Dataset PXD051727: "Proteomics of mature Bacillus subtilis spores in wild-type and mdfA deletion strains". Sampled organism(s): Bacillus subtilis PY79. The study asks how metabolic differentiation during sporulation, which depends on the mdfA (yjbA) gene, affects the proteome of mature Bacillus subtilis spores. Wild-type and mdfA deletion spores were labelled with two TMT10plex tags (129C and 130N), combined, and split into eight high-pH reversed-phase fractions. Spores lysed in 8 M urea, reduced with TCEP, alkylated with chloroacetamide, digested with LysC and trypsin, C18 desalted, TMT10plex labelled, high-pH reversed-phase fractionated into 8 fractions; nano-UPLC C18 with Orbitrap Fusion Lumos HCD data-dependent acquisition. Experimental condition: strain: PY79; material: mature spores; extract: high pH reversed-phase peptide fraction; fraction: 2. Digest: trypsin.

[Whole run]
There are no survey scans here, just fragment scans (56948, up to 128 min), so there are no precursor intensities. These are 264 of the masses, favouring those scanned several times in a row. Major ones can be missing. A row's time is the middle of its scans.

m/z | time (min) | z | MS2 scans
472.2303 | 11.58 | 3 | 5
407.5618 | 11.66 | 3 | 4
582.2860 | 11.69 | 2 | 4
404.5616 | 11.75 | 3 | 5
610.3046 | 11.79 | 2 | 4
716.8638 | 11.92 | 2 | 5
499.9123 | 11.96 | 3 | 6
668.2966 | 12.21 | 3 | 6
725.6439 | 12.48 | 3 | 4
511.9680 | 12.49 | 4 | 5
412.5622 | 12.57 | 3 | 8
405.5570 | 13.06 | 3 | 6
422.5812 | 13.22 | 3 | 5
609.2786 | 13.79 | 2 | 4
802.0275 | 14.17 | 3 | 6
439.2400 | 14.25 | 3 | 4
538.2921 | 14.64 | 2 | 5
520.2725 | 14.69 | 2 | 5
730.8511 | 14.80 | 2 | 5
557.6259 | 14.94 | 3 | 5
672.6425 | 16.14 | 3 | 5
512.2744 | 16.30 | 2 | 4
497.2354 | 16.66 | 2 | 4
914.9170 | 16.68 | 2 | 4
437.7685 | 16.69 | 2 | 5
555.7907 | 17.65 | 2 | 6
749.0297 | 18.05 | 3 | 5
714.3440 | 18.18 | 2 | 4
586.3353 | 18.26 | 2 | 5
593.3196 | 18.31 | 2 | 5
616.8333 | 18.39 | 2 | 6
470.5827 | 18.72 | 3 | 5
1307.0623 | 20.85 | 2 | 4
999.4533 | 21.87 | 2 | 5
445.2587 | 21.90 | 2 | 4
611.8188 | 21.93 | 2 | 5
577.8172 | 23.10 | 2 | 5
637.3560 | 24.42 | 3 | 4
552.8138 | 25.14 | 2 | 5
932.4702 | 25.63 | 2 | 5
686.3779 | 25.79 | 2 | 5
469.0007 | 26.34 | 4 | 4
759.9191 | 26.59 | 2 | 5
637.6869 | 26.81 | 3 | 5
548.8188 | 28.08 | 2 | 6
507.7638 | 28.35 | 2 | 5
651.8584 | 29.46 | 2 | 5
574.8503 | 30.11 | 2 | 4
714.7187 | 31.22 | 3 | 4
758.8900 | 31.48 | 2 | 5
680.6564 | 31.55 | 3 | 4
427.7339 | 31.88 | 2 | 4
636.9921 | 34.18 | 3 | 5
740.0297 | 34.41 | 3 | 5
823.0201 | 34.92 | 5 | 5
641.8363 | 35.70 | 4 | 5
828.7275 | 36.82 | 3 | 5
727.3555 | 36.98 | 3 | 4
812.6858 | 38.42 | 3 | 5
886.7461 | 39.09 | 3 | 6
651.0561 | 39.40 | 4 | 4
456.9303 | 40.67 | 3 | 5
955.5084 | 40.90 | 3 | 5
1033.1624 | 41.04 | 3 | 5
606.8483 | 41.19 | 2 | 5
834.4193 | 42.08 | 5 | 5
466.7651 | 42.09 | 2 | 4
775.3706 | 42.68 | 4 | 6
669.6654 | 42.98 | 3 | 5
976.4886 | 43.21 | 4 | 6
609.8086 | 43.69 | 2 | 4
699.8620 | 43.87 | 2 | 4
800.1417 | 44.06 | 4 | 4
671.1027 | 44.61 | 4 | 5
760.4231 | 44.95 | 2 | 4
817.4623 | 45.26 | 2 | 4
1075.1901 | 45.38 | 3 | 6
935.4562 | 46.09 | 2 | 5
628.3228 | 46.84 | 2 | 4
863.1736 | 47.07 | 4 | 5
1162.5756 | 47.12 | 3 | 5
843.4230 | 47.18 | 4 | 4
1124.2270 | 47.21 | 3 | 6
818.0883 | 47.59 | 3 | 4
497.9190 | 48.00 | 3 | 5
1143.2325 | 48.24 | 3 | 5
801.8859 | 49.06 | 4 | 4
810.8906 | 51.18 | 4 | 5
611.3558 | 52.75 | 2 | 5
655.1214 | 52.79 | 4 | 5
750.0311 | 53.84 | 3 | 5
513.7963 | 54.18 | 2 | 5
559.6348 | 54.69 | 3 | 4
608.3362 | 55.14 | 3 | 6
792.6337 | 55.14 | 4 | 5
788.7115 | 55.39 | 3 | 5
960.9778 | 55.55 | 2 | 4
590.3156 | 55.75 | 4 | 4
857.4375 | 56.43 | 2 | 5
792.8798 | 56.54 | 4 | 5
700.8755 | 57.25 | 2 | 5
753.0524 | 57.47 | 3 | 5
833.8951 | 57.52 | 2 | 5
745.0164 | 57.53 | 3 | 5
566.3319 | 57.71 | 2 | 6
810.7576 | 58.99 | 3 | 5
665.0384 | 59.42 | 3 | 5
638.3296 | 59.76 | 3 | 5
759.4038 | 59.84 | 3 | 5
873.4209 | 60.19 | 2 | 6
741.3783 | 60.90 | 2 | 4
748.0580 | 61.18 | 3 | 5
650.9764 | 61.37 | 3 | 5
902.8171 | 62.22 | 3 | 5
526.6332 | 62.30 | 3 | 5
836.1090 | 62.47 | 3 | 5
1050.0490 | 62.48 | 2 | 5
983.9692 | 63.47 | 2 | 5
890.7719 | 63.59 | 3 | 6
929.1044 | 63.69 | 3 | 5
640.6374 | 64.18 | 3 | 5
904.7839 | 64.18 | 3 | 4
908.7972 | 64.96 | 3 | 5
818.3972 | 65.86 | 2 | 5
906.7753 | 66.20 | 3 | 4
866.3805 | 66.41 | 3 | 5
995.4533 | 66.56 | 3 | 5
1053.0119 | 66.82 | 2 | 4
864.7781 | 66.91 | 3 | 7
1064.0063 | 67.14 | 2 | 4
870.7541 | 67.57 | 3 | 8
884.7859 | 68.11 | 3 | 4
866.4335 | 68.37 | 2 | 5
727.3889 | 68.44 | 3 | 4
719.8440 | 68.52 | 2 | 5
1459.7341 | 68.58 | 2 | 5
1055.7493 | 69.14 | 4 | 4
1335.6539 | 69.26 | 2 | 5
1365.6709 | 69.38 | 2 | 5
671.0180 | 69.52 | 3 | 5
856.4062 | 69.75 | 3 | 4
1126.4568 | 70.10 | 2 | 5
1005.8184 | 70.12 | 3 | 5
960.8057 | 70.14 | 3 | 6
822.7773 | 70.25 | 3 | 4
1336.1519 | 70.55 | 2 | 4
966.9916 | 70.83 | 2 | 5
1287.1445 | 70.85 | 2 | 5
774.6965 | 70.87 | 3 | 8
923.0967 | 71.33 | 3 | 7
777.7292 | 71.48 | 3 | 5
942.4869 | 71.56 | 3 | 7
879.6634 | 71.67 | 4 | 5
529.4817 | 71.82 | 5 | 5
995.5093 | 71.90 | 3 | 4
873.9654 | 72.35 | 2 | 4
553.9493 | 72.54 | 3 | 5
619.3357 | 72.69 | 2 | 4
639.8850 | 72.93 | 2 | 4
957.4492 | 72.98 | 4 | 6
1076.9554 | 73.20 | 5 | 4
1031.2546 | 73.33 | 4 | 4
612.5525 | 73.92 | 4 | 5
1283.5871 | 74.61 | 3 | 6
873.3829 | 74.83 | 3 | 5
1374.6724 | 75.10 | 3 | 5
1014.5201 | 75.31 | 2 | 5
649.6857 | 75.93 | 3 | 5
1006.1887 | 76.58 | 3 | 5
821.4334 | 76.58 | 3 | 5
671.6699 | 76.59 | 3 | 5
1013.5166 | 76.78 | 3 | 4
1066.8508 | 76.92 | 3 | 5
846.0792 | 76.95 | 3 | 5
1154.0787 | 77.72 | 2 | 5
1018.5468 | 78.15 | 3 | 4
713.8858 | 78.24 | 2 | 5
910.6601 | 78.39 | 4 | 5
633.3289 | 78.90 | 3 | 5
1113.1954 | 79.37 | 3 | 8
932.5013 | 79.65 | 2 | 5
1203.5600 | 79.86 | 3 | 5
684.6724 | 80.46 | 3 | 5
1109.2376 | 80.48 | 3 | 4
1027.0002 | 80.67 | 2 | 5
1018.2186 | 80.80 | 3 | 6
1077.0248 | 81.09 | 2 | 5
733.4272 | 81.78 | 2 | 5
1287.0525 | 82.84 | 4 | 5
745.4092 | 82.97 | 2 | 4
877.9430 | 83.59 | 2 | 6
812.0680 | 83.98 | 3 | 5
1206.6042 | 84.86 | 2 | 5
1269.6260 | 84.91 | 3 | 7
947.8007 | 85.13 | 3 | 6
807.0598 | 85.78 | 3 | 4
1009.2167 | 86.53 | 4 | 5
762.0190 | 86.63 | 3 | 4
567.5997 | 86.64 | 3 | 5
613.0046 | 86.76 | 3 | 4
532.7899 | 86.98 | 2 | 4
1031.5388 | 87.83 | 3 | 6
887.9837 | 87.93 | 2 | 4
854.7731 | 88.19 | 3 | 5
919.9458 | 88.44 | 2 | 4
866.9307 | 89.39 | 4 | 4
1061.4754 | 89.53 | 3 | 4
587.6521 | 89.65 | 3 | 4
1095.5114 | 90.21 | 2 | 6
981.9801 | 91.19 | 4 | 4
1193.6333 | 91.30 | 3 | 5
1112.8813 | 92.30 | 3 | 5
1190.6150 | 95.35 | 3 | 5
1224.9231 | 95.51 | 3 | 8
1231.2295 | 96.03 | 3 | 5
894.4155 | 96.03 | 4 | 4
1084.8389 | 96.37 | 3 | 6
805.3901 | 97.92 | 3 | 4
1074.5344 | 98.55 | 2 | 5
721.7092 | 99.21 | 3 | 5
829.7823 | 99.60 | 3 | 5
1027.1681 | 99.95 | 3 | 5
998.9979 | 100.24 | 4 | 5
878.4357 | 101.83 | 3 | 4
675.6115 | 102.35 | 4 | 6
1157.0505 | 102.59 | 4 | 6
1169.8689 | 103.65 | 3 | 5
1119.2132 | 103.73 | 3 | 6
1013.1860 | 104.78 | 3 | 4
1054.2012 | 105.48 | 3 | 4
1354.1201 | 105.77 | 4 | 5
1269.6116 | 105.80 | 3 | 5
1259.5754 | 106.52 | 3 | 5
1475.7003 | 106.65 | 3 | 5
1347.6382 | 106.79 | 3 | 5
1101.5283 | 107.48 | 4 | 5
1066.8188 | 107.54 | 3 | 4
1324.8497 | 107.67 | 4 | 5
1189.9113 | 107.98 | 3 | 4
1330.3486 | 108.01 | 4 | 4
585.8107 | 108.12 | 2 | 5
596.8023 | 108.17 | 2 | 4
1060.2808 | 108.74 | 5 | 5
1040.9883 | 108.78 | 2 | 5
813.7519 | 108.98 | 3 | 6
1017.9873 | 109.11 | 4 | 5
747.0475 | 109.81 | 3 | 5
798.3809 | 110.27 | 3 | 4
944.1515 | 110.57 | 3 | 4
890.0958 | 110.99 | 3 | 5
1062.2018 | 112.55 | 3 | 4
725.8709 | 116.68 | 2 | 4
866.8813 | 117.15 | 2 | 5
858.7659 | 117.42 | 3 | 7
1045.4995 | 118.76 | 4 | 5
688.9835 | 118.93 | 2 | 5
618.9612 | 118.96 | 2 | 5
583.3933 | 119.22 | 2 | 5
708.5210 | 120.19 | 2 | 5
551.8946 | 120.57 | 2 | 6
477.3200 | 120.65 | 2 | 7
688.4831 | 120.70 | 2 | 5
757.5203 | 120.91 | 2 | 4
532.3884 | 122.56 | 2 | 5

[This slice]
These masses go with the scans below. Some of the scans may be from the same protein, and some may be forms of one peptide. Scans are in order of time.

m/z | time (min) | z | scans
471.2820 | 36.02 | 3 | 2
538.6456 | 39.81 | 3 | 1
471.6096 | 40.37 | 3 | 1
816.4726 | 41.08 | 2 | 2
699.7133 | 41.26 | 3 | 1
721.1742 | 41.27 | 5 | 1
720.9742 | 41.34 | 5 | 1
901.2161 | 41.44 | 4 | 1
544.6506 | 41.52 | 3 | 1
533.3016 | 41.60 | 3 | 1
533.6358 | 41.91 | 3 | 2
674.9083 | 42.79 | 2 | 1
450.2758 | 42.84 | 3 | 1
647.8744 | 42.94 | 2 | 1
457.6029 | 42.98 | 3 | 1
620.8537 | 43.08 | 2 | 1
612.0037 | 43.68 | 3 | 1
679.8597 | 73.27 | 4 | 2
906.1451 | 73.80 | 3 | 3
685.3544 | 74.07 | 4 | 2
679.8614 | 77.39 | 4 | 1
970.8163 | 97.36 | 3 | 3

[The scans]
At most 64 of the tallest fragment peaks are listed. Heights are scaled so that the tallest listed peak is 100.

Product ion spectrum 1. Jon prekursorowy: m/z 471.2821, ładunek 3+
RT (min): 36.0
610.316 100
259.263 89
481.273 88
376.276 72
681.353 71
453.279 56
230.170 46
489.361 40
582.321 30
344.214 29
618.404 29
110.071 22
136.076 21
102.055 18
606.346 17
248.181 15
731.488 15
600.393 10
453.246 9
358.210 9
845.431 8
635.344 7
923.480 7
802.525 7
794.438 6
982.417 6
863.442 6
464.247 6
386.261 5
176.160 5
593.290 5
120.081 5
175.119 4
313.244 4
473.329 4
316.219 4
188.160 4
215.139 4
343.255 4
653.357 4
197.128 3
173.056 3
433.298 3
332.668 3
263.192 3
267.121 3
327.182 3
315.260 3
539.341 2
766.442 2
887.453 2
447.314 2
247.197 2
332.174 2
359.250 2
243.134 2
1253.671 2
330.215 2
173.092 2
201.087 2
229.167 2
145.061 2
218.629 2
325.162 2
Ranked matches:
1. [TMT6plex]-NHEALEIK[TMT6plex], very high
Source protein: Large ribosomal subunit protein uL10 (rplJ, P42923)
Peak labels: 376.276 -> y1, 489.361 -> y2, 618.404 -> y3, 731.488 -> y4, 802.525 -> y5, 344.214 -> b1, 481.273 -> b2, 610.316 -> b3, 681.353 -> b4, 794.438 -> b5, 923.480 -> b6, 359.250 -> y1-17, 600.393 -> y3-18, 464.247 -> b2-17, 593.290 -> b3-17, 332.174 -> b4-18^2, 332.668 -> b4-17^2, 316.219 -> a1, 453.279 -> a2, 582.321 -> a3, 653.357 -> a4, 766.442 -> a5, 173.092 -> int. EA-28, 201.087 -> int. EA, 215.139 -> int. LE-28, 243.134 -> int. LE, 102.055 -> immonium E, 110.071 -> immonium H, 230.170 -> cleaved tag

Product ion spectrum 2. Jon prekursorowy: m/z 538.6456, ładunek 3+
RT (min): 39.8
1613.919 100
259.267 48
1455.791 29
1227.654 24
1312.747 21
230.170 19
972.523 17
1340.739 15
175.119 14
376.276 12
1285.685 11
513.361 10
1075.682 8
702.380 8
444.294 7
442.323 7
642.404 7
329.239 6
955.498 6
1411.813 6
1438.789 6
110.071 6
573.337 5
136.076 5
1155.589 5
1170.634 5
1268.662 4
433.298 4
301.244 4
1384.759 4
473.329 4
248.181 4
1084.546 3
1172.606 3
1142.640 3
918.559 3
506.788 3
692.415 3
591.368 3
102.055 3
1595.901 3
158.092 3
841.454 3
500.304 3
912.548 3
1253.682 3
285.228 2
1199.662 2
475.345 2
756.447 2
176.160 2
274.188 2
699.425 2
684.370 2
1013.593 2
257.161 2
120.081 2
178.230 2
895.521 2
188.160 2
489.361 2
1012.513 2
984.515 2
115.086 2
Ranked matches:
1. [TMT6plex]-VLAEGGREEGIVR, low
2. [TMT6plex]-VLAEGGREEGLVR, low
Mass alone cannot separate the I and L versions.
Source protein: 2-oxoglutaramate amidase (mtnU, O31664)
Peak labels for the leading candidate: 175.119 -> y1, 274.188 -> y2, 444.294 -> y4, 573.337 -> y5, 702.380 -> y6, 972.523 -> y9, 1172.606 -> y11, 1285.685 -> y12, 329.239 -> b1, 442.323 -> b2, 513.361 -> b3, 642.404 -> b4, 699.425 -> b5, 756.447 -> b6, 912.548 -> b7, 1170.634 -> b9, 1227.654 -> b10, 1340.739 -> b11, 158.092 -> y1-17, 257.161 -> y2-17, 684.370 -> y6-18, 841.454 -> y7-17, 955.498 -> y9-17, 1084.546 -> y10-17, 1268.662 -> y12-17, 895.521 -> b7-17, 301.244 -> a1, 1142.640 -> a9, 1199.662 -> a10, 1312.747 -> a11, 1613.919 -> precursor, 102.055 -> immonium E, 230.170 -> cleaved tag

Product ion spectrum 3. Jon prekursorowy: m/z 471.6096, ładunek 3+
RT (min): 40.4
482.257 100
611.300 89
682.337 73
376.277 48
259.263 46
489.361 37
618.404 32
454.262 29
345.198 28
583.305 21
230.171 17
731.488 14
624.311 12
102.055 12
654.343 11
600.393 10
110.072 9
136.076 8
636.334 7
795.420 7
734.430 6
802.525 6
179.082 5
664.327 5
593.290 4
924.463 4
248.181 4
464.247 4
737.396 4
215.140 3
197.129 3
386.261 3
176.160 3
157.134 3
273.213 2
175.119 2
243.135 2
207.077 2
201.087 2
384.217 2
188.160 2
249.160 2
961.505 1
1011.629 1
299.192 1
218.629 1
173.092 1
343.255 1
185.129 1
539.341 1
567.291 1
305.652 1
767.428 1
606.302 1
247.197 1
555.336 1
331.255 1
Compared with scan 1, the neutral mass is about 0.98 Da heavier. Shared peaks include that scan's y1, y2, y3, y4 and y5. Moved by the same mass: that scan's b1 to 345.198, b2 to 482.257, b3 to 611.300, b4 to 682.337, b5 to 795.420.
Ranked matches:
1. [TMT6plex]-N[Deamidated]HEALEIK[TMT6plex], very high
Source protein: Large ribosomal subunit protein uL10 (rplJ, P42923)
Peak labels: 376.277 -> y1, 489.361 -> y2, 618.404 -> y3, 731.488 -> y4, 802.525 -> y5, 345.198 -> b1, 482.257 -> b2, 611.300 -> b3, 682.337 -> b4, 795.420 -> b5, 924.463 -> b6, 600.393 -> y3-18, 464.247 -> b2-18, 593.290 -> b3-18, 664.327 -> b4-18, 454.262 -> a2, 583.305 -> a3, 654.343 -> a4, 767.428 -> a5, 157.134 -> int. AL-28, 173.092 -> int. EA-28, 185.129 -> int. AL, 201.087 -> int. EA, 215.140 -> int. LE-28, 243.135 -> int. LE, 102.055 -> immonium E, 110.072 -> immonium H, 230.171 -> cleaved tag

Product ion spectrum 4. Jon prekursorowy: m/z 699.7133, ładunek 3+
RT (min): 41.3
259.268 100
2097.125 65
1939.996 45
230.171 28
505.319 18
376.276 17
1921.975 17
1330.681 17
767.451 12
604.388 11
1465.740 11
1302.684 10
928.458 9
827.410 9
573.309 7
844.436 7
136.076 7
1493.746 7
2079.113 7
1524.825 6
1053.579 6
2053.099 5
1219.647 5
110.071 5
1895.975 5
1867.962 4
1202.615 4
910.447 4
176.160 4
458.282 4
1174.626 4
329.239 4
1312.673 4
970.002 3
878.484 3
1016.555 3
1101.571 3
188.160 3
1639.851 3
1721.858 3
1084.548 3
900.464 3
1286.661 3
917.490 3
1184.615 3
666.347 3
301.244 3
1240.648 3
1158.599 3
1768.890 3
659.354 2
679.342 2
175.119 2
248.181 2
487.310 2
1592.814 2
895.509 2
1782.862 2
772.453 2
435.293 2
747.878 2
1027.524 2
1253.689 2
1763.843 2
Ranked matches:
1. [TMT6plex]-VEDRDTVGTQYVEK[TMT6plex], very high
Source protein: Uncharacterized protein YxkC (yxkC, P94356)
Peak labels: 376.276 -> y1, 505.319 -> y2, 604.388 -> y3, 767.451 -> y4, 895.509 -> y5, 1053.579 -> y7, 1253.689 -> y9, 1524.825 -> y11, 1639.851 -> y12, 1768.890 -> y13, 329.239 -> b1, 458.282 -> b2, 573.309 -> b3, 844.436 -> b5, 1101.571 -> b8, 1202.615 -> b9, 1330.681 -> b10, 1493.746 -> b11, 1592.814 -> b12, 1721.858 -> b13, 487.310 -> y2-18, 878.484 -> y5-17, 827.410 -> b5-17, 928.458 -> b6-17, 1027.524 -> b7-17, 1084.548 -> b8-17, 1184.615 -> b9-18, 1312.673 -> b10-18, 301.244 -> a1, 1174.626 -> a9, 1302.684 -> a10, 2097.125 -> precursor, 136.076 -> immonium Y, 230.171 -> cleaved tag

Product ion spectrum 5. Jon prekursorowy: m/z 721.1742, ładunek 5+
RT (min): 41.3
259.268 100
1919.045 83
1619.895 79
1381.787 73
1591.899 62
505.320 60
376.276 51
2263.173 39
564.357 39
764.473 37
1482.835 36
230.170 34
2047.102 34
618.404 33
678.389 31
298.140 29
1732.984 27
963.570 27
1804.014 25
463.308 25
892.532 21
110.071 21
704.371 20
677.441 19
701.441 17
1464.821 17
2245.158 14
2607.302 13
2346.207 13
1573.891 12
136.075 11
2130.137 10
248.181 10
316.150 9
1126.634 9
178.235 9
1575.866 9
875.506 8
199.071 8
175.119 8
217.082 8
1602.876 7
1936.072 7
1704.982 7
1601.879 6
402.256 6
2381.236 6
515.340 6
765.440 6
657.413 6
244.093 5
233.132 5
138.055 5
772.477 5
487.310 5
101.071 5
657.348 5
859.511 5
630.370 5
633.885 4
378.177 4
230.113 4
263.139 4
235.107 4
Ranked matches:
1. [TMT6plex]-TAIHK[TMT6plex]QEDTHLADQTDTQDASAM[Oxidation]IEK[TMT6plex] at M+1, high
Source protein: Uncharacterized protein YrvD (yrvD, O32045)
Peak labels: 376.276 -> y1, 505.320 -> y2, 618.404 -> y3, 765.440 -> y4, 402.256 -> b2, 515.340 -> b3, 633.885 -> b7^2, 1381.787 -> b8, 1482.835 -> b9, 1619.895 -> b10, 1732.984 -> b11, 1804.014 -> b12, 1919.045 -> b13, 2047.102 -> b14, 2263.173 -> b16, 2607.302 -> b19, 487.310 -> y2-18, 701.441 -> y4-64, 772.477 -> y5-64, 859.511 -> y6-64, 1464.821 -> b9-18, 1601.879 -> b10-18, 1602.876 -> b10-17, 2130.137 -> b15-18, 2245.158 -> b16-18, 2346.207 -> b17-18, 1591.899 -> a10, 1704.982 -> a11, 199.071 -> int. DT-18, 217.082 -> int. DT, 230.113 -> int. QT, 244.093 -> int. DQ, 101.071 -> immonium Q, 110.071 -> immonium H, 230.170 -> cleaved tag

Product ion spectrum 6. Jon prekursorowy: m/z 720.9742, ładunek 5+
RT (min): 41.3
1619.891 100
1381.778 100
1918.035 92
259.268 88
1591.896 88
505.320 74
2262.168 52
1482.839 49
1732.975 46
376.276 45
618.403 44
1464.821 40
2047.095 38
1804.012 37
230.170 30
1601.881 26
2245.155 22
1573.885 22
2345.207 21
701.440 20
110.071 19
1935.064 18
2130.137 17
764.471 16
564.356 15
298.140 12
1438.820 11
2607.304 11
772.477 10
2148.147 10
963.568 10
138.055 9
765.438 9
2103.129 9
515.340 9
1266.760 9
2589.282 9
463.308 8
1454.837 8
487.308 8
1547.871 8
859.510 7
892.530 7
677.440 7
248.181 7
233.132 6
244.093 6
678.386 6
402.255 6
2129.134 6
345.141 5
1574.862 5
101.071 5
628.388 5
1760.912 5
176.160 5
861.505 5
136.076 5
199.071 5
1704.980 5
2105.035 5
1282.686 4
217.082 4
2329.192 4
Ranked matches:
1. [TMT6plex]-TAIHK[TMT6plex]QEDTHLADQTDTQDASAM[Oxidation]IEK[TMT6plex], very high
Source protein: Uncharacterized protein YrvD (yrvD, O32045)
Peak labels: 376.276 -> y1, 505.320 -> y2, 618.403 -> y3, 765.438 -> y4, 402.255 -> b2, 515.340 -> b3, 1266.760 -> b7, 1381.778 -> b8, 1482.839 -> b9, 1619.891 -> b10, 1732.975 -> b11, 1804.012 -> b12, 2047.095 -> b14, 2148.147 -> b15, 2607.304 -> b19, 487.308 -> y2-18, 701.440 -> y4-64, 772.477 -> y5-64, 859.510 -> y6-64, 1464.821 -> b9-18, 1601.881 -> b10-18, 2130.137 -> b15-18, 2245.155 -> b16-18, 2589.282 -> b19-18, 1454.837 -> a9, 1591.896 -> a10, 1704.980 -> a11, 199.071 -> int. DT-18, 217.082 -> int. DT, 244.093 -> int. DQ, 345.141 -> int. DQT, 101.071 -> immonium Q, 110.071 -> immonium H, 230.170 -> cleaved tag

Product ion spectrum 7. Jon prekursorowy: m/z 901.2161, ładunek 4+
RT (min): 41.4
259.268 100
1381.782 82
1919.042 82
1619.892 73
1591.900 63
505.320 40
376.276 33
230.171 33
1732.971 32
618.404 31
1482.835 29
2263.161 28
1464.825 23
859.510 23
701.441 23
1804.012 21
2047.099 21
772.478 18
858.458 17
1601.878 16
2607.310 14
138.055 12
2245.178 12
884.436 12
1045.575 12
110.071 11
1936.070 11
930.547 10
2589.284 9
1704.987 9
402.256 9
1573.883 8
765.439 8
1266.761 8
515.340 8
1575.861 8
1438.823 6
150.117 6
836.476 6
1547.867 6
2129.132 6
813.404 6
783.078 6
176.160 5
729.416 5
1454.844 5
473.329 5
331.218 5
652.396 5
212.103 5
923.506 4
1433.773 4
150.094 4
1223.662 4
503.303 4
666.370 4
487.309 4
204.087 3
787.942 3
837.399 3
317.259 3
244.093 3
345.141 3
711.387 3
Ranked matches:
1. [TMT6plex]-TAIHK[TMT6plex]QEDTHLADQTDTQDASAM[Oxidation]IEK[TMT6plex] at M+1, high
Source protein: Uncharacterized protein YrvD (yrvD, O32045)
Peak labels: 376.276 -> y1, 505.320 -> y2, 618.404 -> y3, 765.439 -> y4, 836.476 -> y5, 923.506 -> y6, 331.218 -> b1, 402.256 -> b2, 515.340 -> b3, 652.396 -> b4, 1266.761 -> b7, 1381.782 -> b8, 1482.835 -> b9, 1619.892 -> b10, 1732.971 -> b11, 1804.012 -> b12, 1919.042 -> b13, 2047.099 -> b14, 2263.161 -> b16, 2607.310 -> b19, 487.309 -> y2-18, 701.441 -> y4-64, 772.478 -> y5-64, 859.510 -> y6-64, 930.547 -> y7-64, 1045.575 -> y8-64, 1464.825 -> b9-18, 1601.878 -> b10-18, 2245.178 -> b16-18, 2589.284 -> b19-18, 1454.844 -> a9, 1591.900 -> a10, 1704.987 -> a11, 244.093 -> int. DQ, 345.141 -> int. DQT, 110.071 -> immonium H, 230.171 -> cleaved tag

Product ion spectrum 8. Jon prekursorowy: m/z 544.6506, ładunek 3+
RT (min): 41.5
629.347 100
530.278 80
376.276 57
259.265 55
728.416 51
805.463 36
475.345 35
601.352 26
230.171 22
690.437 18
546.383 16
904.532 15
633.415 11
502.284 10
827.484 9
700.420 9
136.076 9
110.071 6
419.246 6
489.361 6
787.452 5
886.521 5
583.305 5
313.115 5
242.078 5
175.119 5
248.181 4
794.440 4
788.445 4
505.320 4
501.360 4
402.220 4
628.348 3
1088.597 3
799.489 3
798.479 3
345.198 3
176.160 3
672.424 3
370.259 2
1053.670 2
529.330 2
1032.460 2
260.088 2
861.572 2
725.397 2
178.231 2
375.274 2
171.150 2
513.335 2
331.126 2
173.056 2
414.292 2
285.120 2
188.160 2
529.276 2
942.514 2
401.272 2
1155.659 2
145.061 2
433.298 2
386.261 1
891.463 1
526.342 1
Ranked matches:
1. [TMT6plex]-DGQVVVN[Deamidated]GSAVK[TMT6plex], very high
Source protein: Uncharacterized RNA pseudouridine synthase YlyB (ylyB, Q45480)
Peak labels: 376.276 -> y1, 475.345 -> y2, 546.383 -> y3, 633.415 -> y4, 690.437 -> y5, 805.463 -> y6, 904.532 -> y7, 345.198 -> b1, 402.220 -> b2, 530.278 -> b3, 629.347 -> b4, 728.416 -> b5, 827.484 -> b6, 942.514 -> b7, 672.424 -> y5-18, 787.452 -> y6-18, 886.521 -> y7-18, 502.284 -> a3, 601.352 -> a4, 700.420 -> a5, 799.489 -> a6, 145.061 -> int. GS, 173.056 -> int. N[Deamidated]G, 242.078 -> int. N[Deamidated]GS-18, 260.088 -> int. N[Deamidated]GS, 331.126 -> int. N[Deamidated]GSA, 230.171 -> cleaved tag

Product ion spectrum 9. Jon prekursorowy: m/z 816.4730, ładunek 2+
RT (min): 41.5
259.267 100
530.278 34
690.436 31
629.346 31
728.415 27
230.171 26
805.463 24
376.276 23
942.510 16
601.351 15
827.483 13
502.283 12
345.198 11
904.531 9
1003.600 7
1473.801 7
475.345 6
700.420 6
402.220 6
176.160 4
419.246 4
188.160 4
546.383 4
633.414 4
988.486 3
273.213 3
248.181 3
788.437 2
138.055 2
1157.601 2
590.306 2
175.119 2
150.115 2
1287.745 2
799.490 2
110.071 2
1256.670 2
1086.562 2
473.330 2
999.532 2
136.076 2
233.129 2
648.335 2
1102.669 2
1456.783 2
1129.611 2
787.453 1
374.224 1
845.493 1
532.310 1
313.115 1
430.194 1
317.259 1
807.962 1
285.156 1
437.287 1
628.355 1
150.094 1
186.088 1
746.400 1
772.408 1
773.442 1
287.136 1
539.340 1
The same neutral mass as scan 8, in a different charge state and at about the same time. Recurring here: that scan's b7, y1, y2, y3, y4, y5, y6 and y7.
Ranked matches:
1. [TMT6plex]-DGQVVVN[Deamidated]GSAVK[TMT6plex], very high
Source protein: Uncharacterized RNA pseudouridine synthase YlyB (ylyB, Q45480)
Peak labels: 376.276 -> y1, 475.345 -> y2, 546.383 -> y3, 633.414 -> y4, 690.436 -> y5, 805.463 -> y6, 904.531 -> y7, 1003.600 -> y8, 1102.669 -> y9, 1287.745 -> y11, 345.198 -> b1, 402.220 -> b2, 530.278 -> b3, 629.346 -> b4, 728.415 -> b5, 827.483 -> b6, 942.510 -> b7, 999.532 -> b8, 1086.562 -> b9, 1157.601 -> b10, 1256.670 -> b11, 787.453 -> y6-18, 788.437 -> y6-17, 374.224 -> a2, 502.283 -> a3, 601.351 -> a4, 700.420 -> a5, 799.490 -> a6, 1129.611 -> a10, 807.962 -> precursor-17^2, 186.088 -> int. GQ, 285.156 -> int. GQV, 230.171 -> cleaved tag

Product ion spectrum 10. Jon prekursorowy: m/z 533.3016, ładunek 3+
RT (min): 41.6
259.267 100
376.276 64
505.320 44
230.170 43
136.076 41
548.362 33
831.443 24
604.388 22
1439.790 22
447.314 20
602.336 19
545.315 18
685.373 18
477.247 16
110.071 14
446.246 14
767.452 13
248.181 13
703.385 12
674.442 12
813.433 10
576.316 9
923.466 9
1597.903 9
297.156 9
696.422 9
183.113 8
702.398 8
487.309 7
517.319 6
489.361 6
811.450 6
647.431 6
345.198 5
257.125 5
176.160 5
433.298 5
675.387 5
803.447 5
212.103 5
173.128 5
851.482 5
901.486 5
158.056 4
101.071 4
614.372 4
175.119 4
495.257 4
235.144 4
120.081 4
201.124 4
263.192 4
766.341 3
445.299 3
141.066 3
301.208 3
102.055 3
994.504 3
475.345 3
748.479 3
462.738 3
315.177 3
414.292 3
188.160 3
Compared with scan 4, the neutral mass is about 499.24 Da lighter. Shared peaks include scan 4's y1, y2, y3 and y4. Shifted by that mass: that scan's b5 to 345.198 (b1 here), b8 to 602.336 (b4 here), b9 to 703.385 (b5 here), b10 to 831.443 (b6 here), b11 to 994.504 (b7 here).
Ranked matches:
1. [TMT6plex]-DTVGTQYVEK[TMT6plex], very high
Source protein: Uncharacterized protein YxkC (yxkC, P94356)
Peak labels: 376.276 -> y1, 505.320 -> y2, 604.388 -> y3, 767.452 -> y4, 345.198 -> b1, 446.246 -> b2, 545.315 -> b3, 602.336 -> b4, 703.385 -> b5, 831.443 -> b6, 994.504 -> b7, 487.309 -> y2-18, 685.373 -> b5-18, 813.433 -> b6-18, 517.319 -> a3, 675.387 -> a5, 803.447 -> a6, 173.128 -> int. TV-28, 183.113 -> int. TV-18, 201.124 -> int. TV, 101.071 -> immonium Q, 102.055 -> immonium E, 136.076 -> immonium Y, 230.170 -> cleaved tag

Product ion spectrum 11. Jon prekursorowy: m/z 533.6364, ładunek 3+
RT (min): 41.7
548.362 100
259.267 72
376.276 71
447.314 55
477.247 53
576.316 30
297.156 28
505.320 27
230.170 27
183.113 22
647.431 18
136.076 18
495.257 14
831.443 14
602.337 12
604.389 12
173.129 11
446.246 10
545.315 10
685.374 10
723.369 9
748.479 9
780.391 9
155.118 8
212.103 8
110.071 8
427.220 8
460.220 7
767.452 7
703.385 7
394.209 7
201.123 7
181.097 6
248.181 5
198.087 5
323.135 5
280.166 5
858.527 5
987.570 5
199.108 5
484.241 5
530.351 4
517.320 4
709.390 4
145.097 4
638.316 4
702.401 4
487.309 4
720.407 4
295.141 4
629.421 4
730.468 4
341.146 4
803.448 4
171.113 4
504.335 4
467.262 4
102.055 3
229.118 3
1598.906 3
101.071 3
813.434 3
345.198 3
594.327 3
Ranked matches:
1. [TMT6plex]-DTVGTQYVEK[TMT6plex] at M+1, very high
Source protein: Uncharacterized protein YxkC (yxkC, P94356)
Peak labels: 376.276 -> y1, 505.320 -> y2, 604.389 -> y3, 767.452 -> y4, 345.198 -> b1, 446.246 -> b2, 545.315 -> b3, 602.337 -> b4, 703.385 -> b5, 831.443 -> b6, 487.309 -> y2-18, 685.374 -> b5-18, 813.434 -> b6-18, 517.320 -> a3, 803.448 -> a6, 101.071 -> immonium Q, 102.055 -> immonium E, 136.076 -> immonium Y, 230.170 -> cleaved tag

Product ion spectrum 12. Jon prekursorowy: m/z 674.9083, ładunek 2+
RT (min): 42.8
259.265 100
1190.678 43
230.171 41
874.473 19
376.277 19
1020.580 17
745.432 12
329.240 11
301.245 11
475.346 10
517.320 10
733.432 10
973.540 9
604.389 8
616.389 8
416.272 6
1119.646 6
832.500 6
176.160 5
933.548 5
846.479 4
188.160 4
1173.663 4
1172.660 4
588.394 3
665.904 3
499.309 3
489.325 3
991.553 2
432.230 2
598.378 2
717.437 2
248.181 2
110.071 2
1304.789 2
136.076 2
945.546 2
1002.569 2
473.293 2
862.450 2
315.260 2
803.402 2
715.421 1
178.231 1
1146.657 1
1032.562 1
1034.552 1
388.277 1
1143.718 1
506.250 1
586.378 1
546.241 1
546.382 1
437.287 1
Ranked matches:
1. [TMT6plex]-VSTVEEVK[TMT6plex], very high
Source protein: Large ribosomal subunit protein uL10 (rplJ, P42923)
Peak labels: 376.277 -> y1, 475.346 -> y2, 604.389 -> y3, 733.432 -> y4, 832.500 -> y5, 933.548 -> y6, 1020.580 -> y7, 329.240 -> b1, 416.272 -> b2, 517.320 -> b3, 616.389 -> b4, 745.432 -> b5, 874.473 -> b6, 973.540 -> b7, 586.378 -> y3-18, 715.421 -> y4-18, 1002.569 -> y7-18, 499.309 -> b3-18, 598.378 -> b4-18, 301.245 -> a1, 388.277 -> a2, 489.325 -> a3, 588.394 -> a4, 717.437 -> a5, 846.479 -> a6, 945.546 -> a7, 665.904 -> precursor-18^2, 230.171 -> cleaved tag

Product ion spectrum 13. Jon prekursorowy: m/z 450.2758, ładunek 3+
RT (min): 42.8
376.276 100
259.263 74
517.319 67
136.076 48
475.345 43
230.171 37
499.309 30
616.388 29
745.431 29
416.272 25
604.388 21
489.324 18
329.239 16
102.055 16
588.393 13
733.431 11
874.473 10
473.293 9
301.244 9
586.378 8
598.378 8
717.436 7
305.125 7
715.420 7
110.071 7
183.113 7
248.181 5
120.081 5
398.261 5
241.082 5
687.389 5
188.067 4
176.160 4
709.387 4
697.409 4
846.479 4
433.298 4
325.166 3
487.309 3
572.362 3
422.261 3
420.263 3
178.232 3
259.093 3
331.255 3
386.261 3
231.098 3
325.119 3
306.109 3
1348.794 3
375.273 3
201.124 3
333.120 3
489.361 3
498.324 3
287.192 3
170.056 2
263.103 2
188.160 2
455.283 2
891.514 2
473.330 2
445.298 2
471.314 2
Same neutral mass as scan 12, at another charge and at about the same time. Shared peaks include scan 12's b3, b4, b5, b6, y1, y2, y3 and y4.
Ranked matches:
1. [TMT6plex]-VSTVEEVK[TMT6plex], very high
Source protein: Large ribosomal subunit protein uL10 (rplJ, P42923)
Peak labels: 376.276 -> y1, 475.345 -> y2, 604.388 -> y3, 733.431 -> y4, 329.239 -> b1, 416.272 -> b2, 517.319 -> b3, 616.388 -> b4, 745.431 -> b5, 874.473 -> b6, 586.378 -> y3-18, 715.420 -> y4-18, 398.261 -> b2-18, 499.309 -> b3-18, 598.378 -> b4-18, 301.244 -> a1, 489.324 -> a3, 588.393 -> a4, 717.436 -> a5, 846.479 -> a6, 183.113 -> int. TV-18, 201.124 -> int. TV, 231.098 -> int. EE-28, 241.082 -> int. EE-18, 259.093 -> int. EE, 102.055 -> immonium E, 230.171 -> cleaved tag

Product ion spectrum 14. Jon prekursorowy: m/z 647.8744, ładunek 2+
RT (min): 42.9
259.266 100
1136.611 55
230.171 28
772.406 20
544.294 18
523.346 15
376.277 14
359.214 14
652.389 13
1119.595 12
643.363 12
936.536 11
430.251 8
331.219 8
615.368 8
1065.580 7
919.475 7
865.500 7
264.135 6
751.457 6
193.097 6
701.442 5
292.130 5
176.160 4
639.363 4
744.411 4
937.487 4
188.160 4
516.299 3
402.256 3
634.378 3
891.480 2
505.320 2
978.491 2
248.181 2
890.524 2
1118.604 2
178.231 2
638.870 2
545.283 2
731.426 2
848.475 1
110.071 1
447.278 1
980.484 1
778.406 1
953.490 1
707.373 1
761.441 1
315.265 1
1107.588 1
Ranked matches:
1. [TMT6plex]-EANVEFK[TMT6plex], very high
Source protein: Large ribosomal subunit protein uL10 (rplJ, P42923)
Peak labels: 376.277 -> y1, 523.346 -> y2, 652.389 -> y3, 751.457 -> y4, 865.500 -> y5, 936.536 -> y6, 359.214 -> b1, 430.251 -> b2, 544.294 -> b3, 643.363 -> b4, 772.406 -> b5, 919.475 -> b6, 634.378 -> y3-18, 848.475 -> y5-17, 331.219 -> a1, 402.256 -> a2, 516.299 -> a3, 615.368 -> a4, 744.411 -> a5, 891.480 -> a6, 638.870 -> precursor-18^2, 639.363 -> precursor-17^2, 230.171 -> cleaved tag

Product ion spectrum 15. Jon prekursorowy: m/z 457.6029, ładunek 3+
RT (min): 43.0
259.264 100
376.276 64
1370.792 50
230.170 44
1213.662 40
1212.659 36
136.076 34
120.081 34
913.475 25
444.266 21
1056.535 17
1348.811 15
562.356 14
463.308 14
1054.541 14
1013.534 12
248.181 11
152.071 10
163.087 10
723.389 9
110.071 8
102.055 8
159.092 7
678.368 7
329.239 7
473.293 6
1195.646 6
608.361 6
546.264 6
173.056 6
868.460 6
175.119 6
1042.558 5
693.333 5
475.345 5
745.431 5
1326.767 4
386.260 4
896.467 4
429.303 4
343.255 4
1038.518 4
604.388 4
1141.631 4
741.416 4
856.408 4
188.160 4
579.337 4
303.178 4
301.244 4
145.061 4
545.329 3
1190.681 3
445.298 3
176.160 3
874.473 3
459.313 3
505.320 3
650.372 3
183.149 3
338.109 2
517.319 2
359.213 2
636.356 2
Ranked matches:
1. [TMT6plex]-VSTVEEVK[TMT6plex] plus a sodium ion in place of a proton (+21.982 Da), site not determined, low
Source protein: Large ribosomal subunit protein uL10 (rplJ, P42923), if the peptide is right
Peak labels: 376.276 -> y1, 475.345 -> y2, 1042.558 -> y7, 329.239 -> b1, 517.319 -> b3, 745.431 -> b5, 608.361 -> y3-18, 301.244 -> a1, 1370.792 -> precursor, 102.055 -> immonium E, 230.170 -> cleaved tag

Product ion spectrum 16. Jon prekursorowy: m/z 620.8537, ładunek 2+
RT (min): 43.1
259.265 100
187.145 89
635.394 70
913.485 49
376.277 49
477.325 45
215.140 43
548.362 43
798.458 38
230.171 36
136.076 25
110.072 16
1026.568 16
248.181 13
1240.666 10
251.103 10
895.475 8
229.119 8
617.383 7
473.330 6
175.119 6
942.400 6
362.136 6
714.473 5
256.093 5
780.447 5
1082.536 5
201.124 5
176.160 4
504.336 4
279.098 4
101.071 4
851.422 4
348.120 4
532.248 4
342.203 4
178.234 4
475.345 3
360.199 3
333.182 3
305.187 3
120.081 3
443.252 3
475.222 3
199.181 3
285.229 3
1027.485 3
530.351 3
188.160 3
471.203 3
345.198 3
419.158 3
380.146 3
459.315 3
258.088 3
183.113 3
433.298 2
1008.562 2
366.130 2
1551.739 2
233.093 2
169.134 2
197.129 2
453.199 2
Ranked matches:
1. TLIDYSATK[TMT6plex], very high
Source protein: Uncharacterized oxidoreductase YhxC (yhxC, P40397)
Peak labels: 376.277 -> y1, 477.325 -> y2, 548.362 -> y3, 635.394 -> y4, 798.458 -> y5, 913.485 -> y6, 1026.568 -> y7, 215.140 -> b2, 443.252 -> b4, 459.315 -> y2-18, 530.351 -> y3-18, 617.383 -> y4-18, 780.447 -> y5-18, 895.475 -> y6-18, 1008.562 -> y7-18, 197.129 -> b2-18, 187.145 -> a2, 201.124 -> int. ID-28, 229.119 -> int. ID, 233.093 -> int. YS-18, 251.103 -> int. YS, 279.098 -> int. DY, 342.203 -> int. LID, 348.120 -> int. DYS-18, 366.130 -> int. DYS, 136.076 -> immonium Y, 230.171 -> cleaved tag

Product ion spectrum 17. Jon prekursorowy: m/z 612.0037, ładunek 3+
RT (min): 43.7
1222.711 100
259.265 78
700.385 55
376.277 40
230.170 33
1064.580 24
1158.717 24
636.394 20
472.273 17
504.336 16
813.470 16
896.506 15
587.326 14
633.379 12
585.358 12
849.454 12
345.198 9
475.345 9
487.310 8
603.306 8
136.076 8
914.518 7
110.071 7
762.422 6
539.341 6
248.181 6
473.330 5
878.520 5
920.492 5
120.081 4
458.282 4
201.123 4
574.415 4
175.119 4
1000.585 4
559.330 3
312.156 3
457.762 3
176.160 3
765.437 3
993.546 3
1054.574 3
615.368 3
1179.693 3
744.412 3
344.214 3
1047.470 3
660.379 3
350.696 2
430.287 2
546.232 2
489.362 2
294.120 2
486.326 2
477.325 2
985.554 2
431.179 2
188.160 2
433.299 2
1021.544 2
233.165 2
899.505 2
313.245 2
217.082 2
Ranked matches:
1. [TMT6plex]-NQIDITASEEQK[TMT6plex], very high
Source protein: Uncharacterized RNA pseudouridine synthase YlyB (ylyB, Q45480)
Peak labels: 376.277 -> y1, 504.336 -> y2, 633.379 -> y3, 762.422 -> y4, 849.454 -> y5, 920.492 -> y6, 1021.544 -> y7, 344.214 -> b1, 472.273 -> b2, 585.358 -> b3, 700.385 -> b4, 813.470 -> b5, 914.518 -> b6, 985.554 -> b7, 486.326 -> y2-18, 487.310 -> y2-17, 615.368 -> y3-18, 744.412 -> y4-18, 896.506 -> b6-18, 1054.574 -> b8-18, 230.170 -> cleaved tag

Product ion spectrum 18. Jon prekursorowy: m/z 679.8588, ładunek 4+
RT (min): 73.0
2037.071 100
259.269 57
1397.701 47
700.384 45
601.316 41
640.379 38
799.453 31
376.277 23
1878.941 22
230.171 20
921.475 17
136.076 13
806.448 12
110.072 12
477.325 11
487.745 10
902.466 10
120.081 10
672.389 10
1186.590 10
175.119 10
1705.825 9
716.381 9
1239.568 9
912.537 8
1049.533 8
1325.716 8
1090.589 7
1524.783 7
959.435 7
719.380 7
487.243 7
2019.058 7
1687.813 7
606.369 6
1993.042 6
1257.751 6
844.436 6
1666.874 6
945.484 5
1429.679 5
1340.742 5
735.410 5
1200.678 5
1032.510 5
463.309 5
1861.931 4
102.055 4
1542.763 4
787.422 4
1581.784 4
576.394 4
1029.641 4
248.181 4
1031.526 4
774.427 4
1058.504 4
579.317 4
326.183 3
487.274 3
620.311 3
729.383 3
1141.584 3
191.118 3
Ranked matches:
1. [TMT6plex]-EGANVVIVYLNEHQDAEETK[TMT6plex], very high
Source protein: Uncharacterized oxidoreductase YhxC (yhxC, P40397)
Peak labels: 376.277 -> y1, 477.325 -> y2, 606.369 -> y3, 735.410 -> y4, 806.448 -> y5, 921.475 -> y6, 1049.533 -> y7, 1186.590 -> y8, 1429.679 -> y10, 1542.763 -> y11, 1705.825 -> y12, 487.274 -> b3, 601.316 -> b4, 700.384 -> b5, 799.453 -> b6, 912.537 -> b7, 1031.526 -> y7-18, 1032.510 -> y7-17, 1687.813 -> y12-18, 672.389 -> a5, 102.055 -> immonium E, 110.072 -> immonium H, 136.076 -> immonium Y, 230.171 -> cleaved tag

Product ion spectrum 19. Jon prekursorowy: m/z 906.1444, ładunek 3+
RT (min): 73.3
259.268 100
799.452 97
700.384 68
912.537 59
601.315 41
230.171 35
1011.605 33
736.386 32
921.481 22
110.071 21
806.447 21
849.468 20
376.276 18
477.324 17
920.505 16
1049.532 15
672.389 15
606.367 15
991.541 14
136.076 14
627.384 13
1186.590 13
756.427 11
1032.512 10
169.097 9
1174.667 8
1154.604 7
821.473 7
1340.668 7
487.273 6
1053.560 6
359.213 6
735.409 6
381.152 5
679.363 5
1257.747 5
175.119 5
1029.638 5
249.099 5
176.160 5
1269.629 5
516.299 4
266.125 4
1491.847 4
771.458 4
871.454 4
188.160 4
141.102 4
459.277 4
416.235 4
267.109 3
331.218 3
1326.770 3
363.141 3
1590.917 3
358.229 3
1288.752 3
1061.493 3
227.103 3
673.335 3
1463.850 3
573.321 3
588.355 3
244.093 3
Same neutral mass as scan 18, at another charge and at about the same time. The peaks in common include scan 18's y1, y2, y3, y4, y5, y6, y7 and y8.
Ranked matches:
1. [TMT6plex]-EGANVVIVYLNEHQDAEETK[TMT6plex], very high
Source protein: Uncharacterized oxidoreductase YhxC (yhxC, P40397)
Peak labels: 376.276 -> y1, 477.324 -> y2, 606.367 -> y3, 735.409 -> y4, 806.447 -> y5, 921.481 -> y6, 1049.532 -> y7, 1186.590 -> y8, 359.213 -> b1, 416.235 -> b2, 487.273 -> b3, 601.315 -> b4, 700.384 -> b5, 799.452 -> b6, 912.537 -> b7, 1011.605 -> b8, 1174.667 -> b9, 588.355 -> y3-18, 1032.512 -> y7-17, 331.218 -> a1, 459.277 -> a3, 573.321 -> a4, 672.389 -> a5, 771.458 -> a6, 244.093 -> int. NE, 249.099 -> int. EH-18, 266.125 -> int. HQ, 267.109 -> int. EH, 363.141 -> int. NEH-18, 381.152 -> int. NEH, 110.071 -> immonium H, 136.076 -> immonium Y, 230.171 -> cleaved tag

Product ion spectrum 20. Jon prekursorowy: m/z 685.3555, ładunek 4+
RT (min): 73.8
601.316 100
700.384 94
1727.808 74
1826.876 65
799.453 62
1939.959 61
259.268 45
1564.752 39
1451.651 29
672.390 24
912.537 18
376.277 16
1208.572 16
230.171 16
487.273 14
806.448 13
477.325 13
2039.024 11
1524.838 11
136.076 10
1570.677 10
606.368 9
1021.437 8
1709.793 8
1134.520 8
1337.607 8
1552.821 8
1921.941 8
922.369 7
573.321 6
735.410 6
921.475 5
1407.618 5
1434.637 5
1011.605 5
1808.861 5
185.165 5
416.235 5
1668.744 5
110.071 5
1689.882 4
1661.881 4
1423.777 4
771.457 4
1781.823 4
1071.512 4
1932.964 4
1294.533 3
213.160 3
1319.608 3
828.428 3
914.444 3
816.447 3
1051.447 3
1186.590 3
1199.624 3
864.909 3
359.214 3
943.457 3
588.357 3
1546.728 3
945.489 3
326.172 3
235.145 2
Relative to scan 19, the neutral mass is about 21.98 Da heavier. Recurring here: scan 19's b8, y1, y2, y3, y4, y5, y6 and y8.
Ranked matches:
1. [TMT6plex]-EGANVVIVYLNEHQDAEETK[TMT6plex] + a sodium ion in place of a proton (+21.982 Da) (site open), high
Source protein: Uncharacterized oxidoreductase YhxC (yhxC, P40397)
Peak labels: 376.277 -> y1, 477.325 -> y2, 606.368 -> y3, 735.410 -> y4, 806.448 -> y5, 921.475 -> y6, 1186.590 -> y8, 1337.607 -> y9, 1451.651 -> y10, 1564.752 -> y11, 1727.808 -> y12, 1826.876 -> y13, 1939.959 -> y14, 2039.024 -> y15, 359.214 -> b1, 416.235 -> b2, 487.273 -> b3, 601.316 -> b4, 700.384 -> b5, 799.453 -> b6, 912.537 -> b7, 1011.605 -> b8, 1552.821 -> b12, 1689.882 -> b13, 1932.964 -> b15, 588.357 -> y3-18, 1319.608 -> y9-18, 1434.637 -> y10-17, 1546.728 -> y11-18, 1709.793 -> y12-18, 1808.861 -> y13-18, 1921.941 -> y14-18, 573.321 -> a4, 672.390 -> a5, 771.457 -> a6, 1661.881 -> a13, 185.165 -> int. VI-28, 213.160 -> int. VI, 110.071 -> immonium H, 136.076 -> immonium Y, 230.171 -> cleaved tag

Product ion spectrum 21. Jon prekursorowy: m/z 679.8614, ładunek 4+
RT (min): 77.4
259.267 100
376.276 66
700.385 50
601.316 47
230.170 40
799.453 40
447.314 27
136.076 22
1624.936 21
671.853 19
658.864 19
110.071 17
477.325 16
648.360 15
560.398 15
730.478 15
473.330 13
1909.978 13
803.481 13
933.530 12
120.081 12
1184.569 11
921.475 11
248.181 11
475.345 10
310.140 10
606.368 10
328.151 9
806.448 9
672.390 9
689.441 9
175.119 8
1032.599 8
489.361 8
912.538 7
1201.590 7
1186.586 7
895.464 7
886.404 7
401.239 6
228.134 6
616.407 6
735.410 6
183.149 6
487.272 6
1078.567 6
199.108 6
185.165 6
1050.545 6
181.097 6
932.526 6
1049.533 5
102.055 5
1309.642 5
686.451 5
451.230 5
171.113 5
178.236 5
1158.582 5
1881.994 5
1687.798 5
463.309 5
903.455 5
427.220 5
The same neutral mass as scan 19, at another charge, but 4 min later. Shared peaks include scan 19's y1, y2, y3, y4, y5, y6, y7 and y8.
Ranked matches:
1. [TMT6plex]-EGANVVIVYLNEHQDAEETK[TMT6plex], very high
Source protein: Uncharacterized oxidoreductase YhxC (yhxC, P40397)
Peak labels: 376.276 -> y1, 477.325 -> y2, 606.368 -> y3, 735.410 -> y4, 806.448 -> y5, 921.475 -> y6, 1049.533 -> y7, 1186.586 -> y8, 487.272 -> b3, 601.316 -> b4, 700.385 -> b5, 799.453 -> b6, 912.538 -> b7, 672.390 -> a5, 102.055 -> immonium E, 110.071 -> immonium H, 136.076 -> immonium Y, 230.170 -> cleaved tag, 1050.545 -> y7+i

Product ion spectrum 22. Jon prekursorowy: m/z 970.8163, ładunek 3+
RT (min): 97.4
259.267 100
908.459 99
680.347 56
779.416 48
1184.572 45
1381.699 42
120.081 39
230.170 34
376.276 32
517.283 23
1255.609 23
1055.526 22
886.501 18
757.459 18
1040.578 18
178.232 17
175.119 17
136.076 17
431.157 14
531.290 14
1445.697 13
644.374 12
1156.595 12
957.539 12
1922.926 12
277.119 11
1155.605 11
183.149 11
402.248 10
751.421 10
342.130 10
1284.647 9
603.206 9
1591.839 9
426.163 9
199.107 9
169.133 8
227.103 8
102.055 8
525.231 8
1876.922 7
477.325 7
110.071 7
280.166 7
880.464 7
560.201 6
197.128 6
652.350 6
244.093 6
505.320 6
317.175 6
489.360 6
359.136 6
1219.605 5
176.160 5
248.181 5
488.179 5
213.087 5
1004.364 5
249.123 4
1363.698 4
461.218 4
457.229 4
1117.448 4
Ranked matches:
1. [TMT6plex]-TGEYVEFEAPLPEDM[Oxidation]AELIENLR, very high
Source protein: Uncharacterized RNA pseudouridine synthase YlyB (ylyB, Q45480)
Peak labels: 175.119 -> y1, 402.248 -> y3, 531.290 -> y4, 644.374 -> y5, 757.459 -> y6, 886.501 -> y7, 957.539 -> y8, 1219.605 -> y10, 1445.697 -> y12, 517.283 -> b3, 680.347 -> b4, 779.416 -> b5, 908.459 -> b6, 1055.526 -> b7, 1184.572 -> b8, 1255.609 -> b9, 1040.578 -> y9-64, 1155.605 -> y10-64, 1284.647 -> y11-64, 1381.699 -> y12-64, 1591.839 -> y14-64, 652.350 -> a4, 751.421 -> a5, 880.464 -> a6, 199.107 -> int. PE-28, 227.103 -> int. PE, 244.093 -> int. EN, 249.123 -> int. EF-28, 277.119 -> int. EF, 342.130 -> int. PED, 560.201 -> int. PEDM[Oxidation]A, 102.055 -> immonium E, 120.081 -> immonium F, 136.076 -> immonium Y, 230.170 -> cleaved tag

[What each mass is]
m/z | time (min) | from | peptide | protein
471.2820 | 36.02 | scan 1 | [TMT6plex]-NHEALEIK[TMT6plex] | rplJ
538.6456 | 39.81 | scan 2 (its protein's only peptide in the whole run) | [TMT6plex]-VLAEGGREEGIVR (I or L uncertain) | mtnU (rests on one peptide)
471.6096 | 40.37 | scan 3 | [TMT6plex]-N[Deamidated]HEALEIK[TMT6plex] | rplJ
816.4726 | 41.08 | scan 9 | [TMT6plex]-DGQVVVN[Deamidated]GSAVK[TMT6plex] | ylyB
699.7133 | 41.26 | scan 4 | [TMT6plex]-VEDRDTVGTQYVEK[TMT6plex] | yxkC
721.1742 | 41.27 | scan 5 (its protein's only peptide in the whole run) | [TMT6plex]-TAIHK[TMT6plex]QEDTHLADQTDTQDASAM[Oxidation]IEK[TMT6plex] at M+1 | yrvD (rests on one peptide)
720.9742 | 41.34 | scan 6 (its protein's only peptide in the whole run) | [TMT6plex]-TAIHK[TMT6plex]QEDTHLADQTDTQDASAM[Oxidation]IEK[TMT6plex] | yrvD (rests on one peptide)
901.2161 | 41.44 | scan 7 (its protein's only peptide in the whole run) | [TMT6plex]-TAIHK[TMT6plex]QEDTHLADQTDTQDASAM[Oxidation]IEK[TMT6plex] at M+1 | yrvD (rests on one peptide)
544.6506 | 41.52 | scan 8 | [TMT6plex]-DGQVVVN[Deamidated]GSAVK[TMT6plex] | ylyB
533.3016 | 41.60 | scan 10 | [TMT6plex]-DTVGTQYVEK[TMT6plex] | yxkC
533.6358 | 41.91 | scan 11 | [TMT6plex]-DTVGTQYVEK[TMT6plex] at M+1 | yxkC
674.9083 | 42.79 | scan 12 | [TMT6plex]-VSTVEEVK[TMT6plex] | rplJ
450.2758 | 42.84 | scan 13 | [TMT6plex]-VSTVEEVK[TMT6plex] | rplJ
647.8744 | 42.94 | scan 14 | [TMT6plex]-EANVEFK[TMT6plex] | rplJ
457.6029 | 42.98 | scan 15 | [TMT6plex]-VSTVEEVK[TMT6plex], carrying a sodium ion in place of a proton (+21.982 Da) at an undetermined site (only a guess) | rplJ, if the peptide is right
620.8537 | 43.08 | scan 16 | TLIDYSATK[TMT6plex] | yhxC
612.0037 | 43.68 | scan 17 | [TMT6plex]-NQIDITASEEQK[TMT6plex] | ylyB
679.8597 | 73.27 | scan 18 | [TMT6plex]-EGANVVIVYLNEHQDAEETK[TMT6plex] | yhxC
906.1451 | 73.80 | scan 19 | [TMT6plex]-EGANVVIVYLNEHQDAEETK[TMT6plex] | yhxC
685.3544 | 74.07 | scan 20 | [TMT6plex]-EGANVVIVYLNEHQDAEETK[TMT6plex] plus a sodium ion in place of a proton (+21.982 Da), site not determined | yhxC
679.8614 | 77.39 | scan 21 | [TMT6plex]-EGANVVIVYLNEHQDAEETK[TMT6plex] | yhxC
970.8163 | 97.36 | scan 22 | [TMT6plex]-TGEYVEFEAPLPEDM[Oxidation]AELIENLR | ylyB

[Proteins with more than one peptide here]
- Scans 1, 3, 12, 13 and 14: 3 peptides of Large ribosomal subunit protein uL10 (rplJ, P42923). These scans cover residues 47-53, 102-109 and 117-124 of its 166 residues. Scan 15 may belong here too.
- Scans 4, 10 and 11: 2 peptides of Uncharacterized protein YxkC (yxkC, P94356). These scans cover residues 64-77 of its 180 residues.
- Scans 8, 9, 17 and 22: 3 peptides of Uncharacterized RNA pseudouridine synthase YlyB (ylyB, Q45480). These scans cover residues 2-13, 39-50 and 278-300 of its 303 residues.
- Scans 16, 18, 19, 20 and 21: 2 peptides of Uncharacterized oxidoreductase YhxC (yhxC, P40397). These scans cover residues 64-83 and 186-194 of its 285 residues.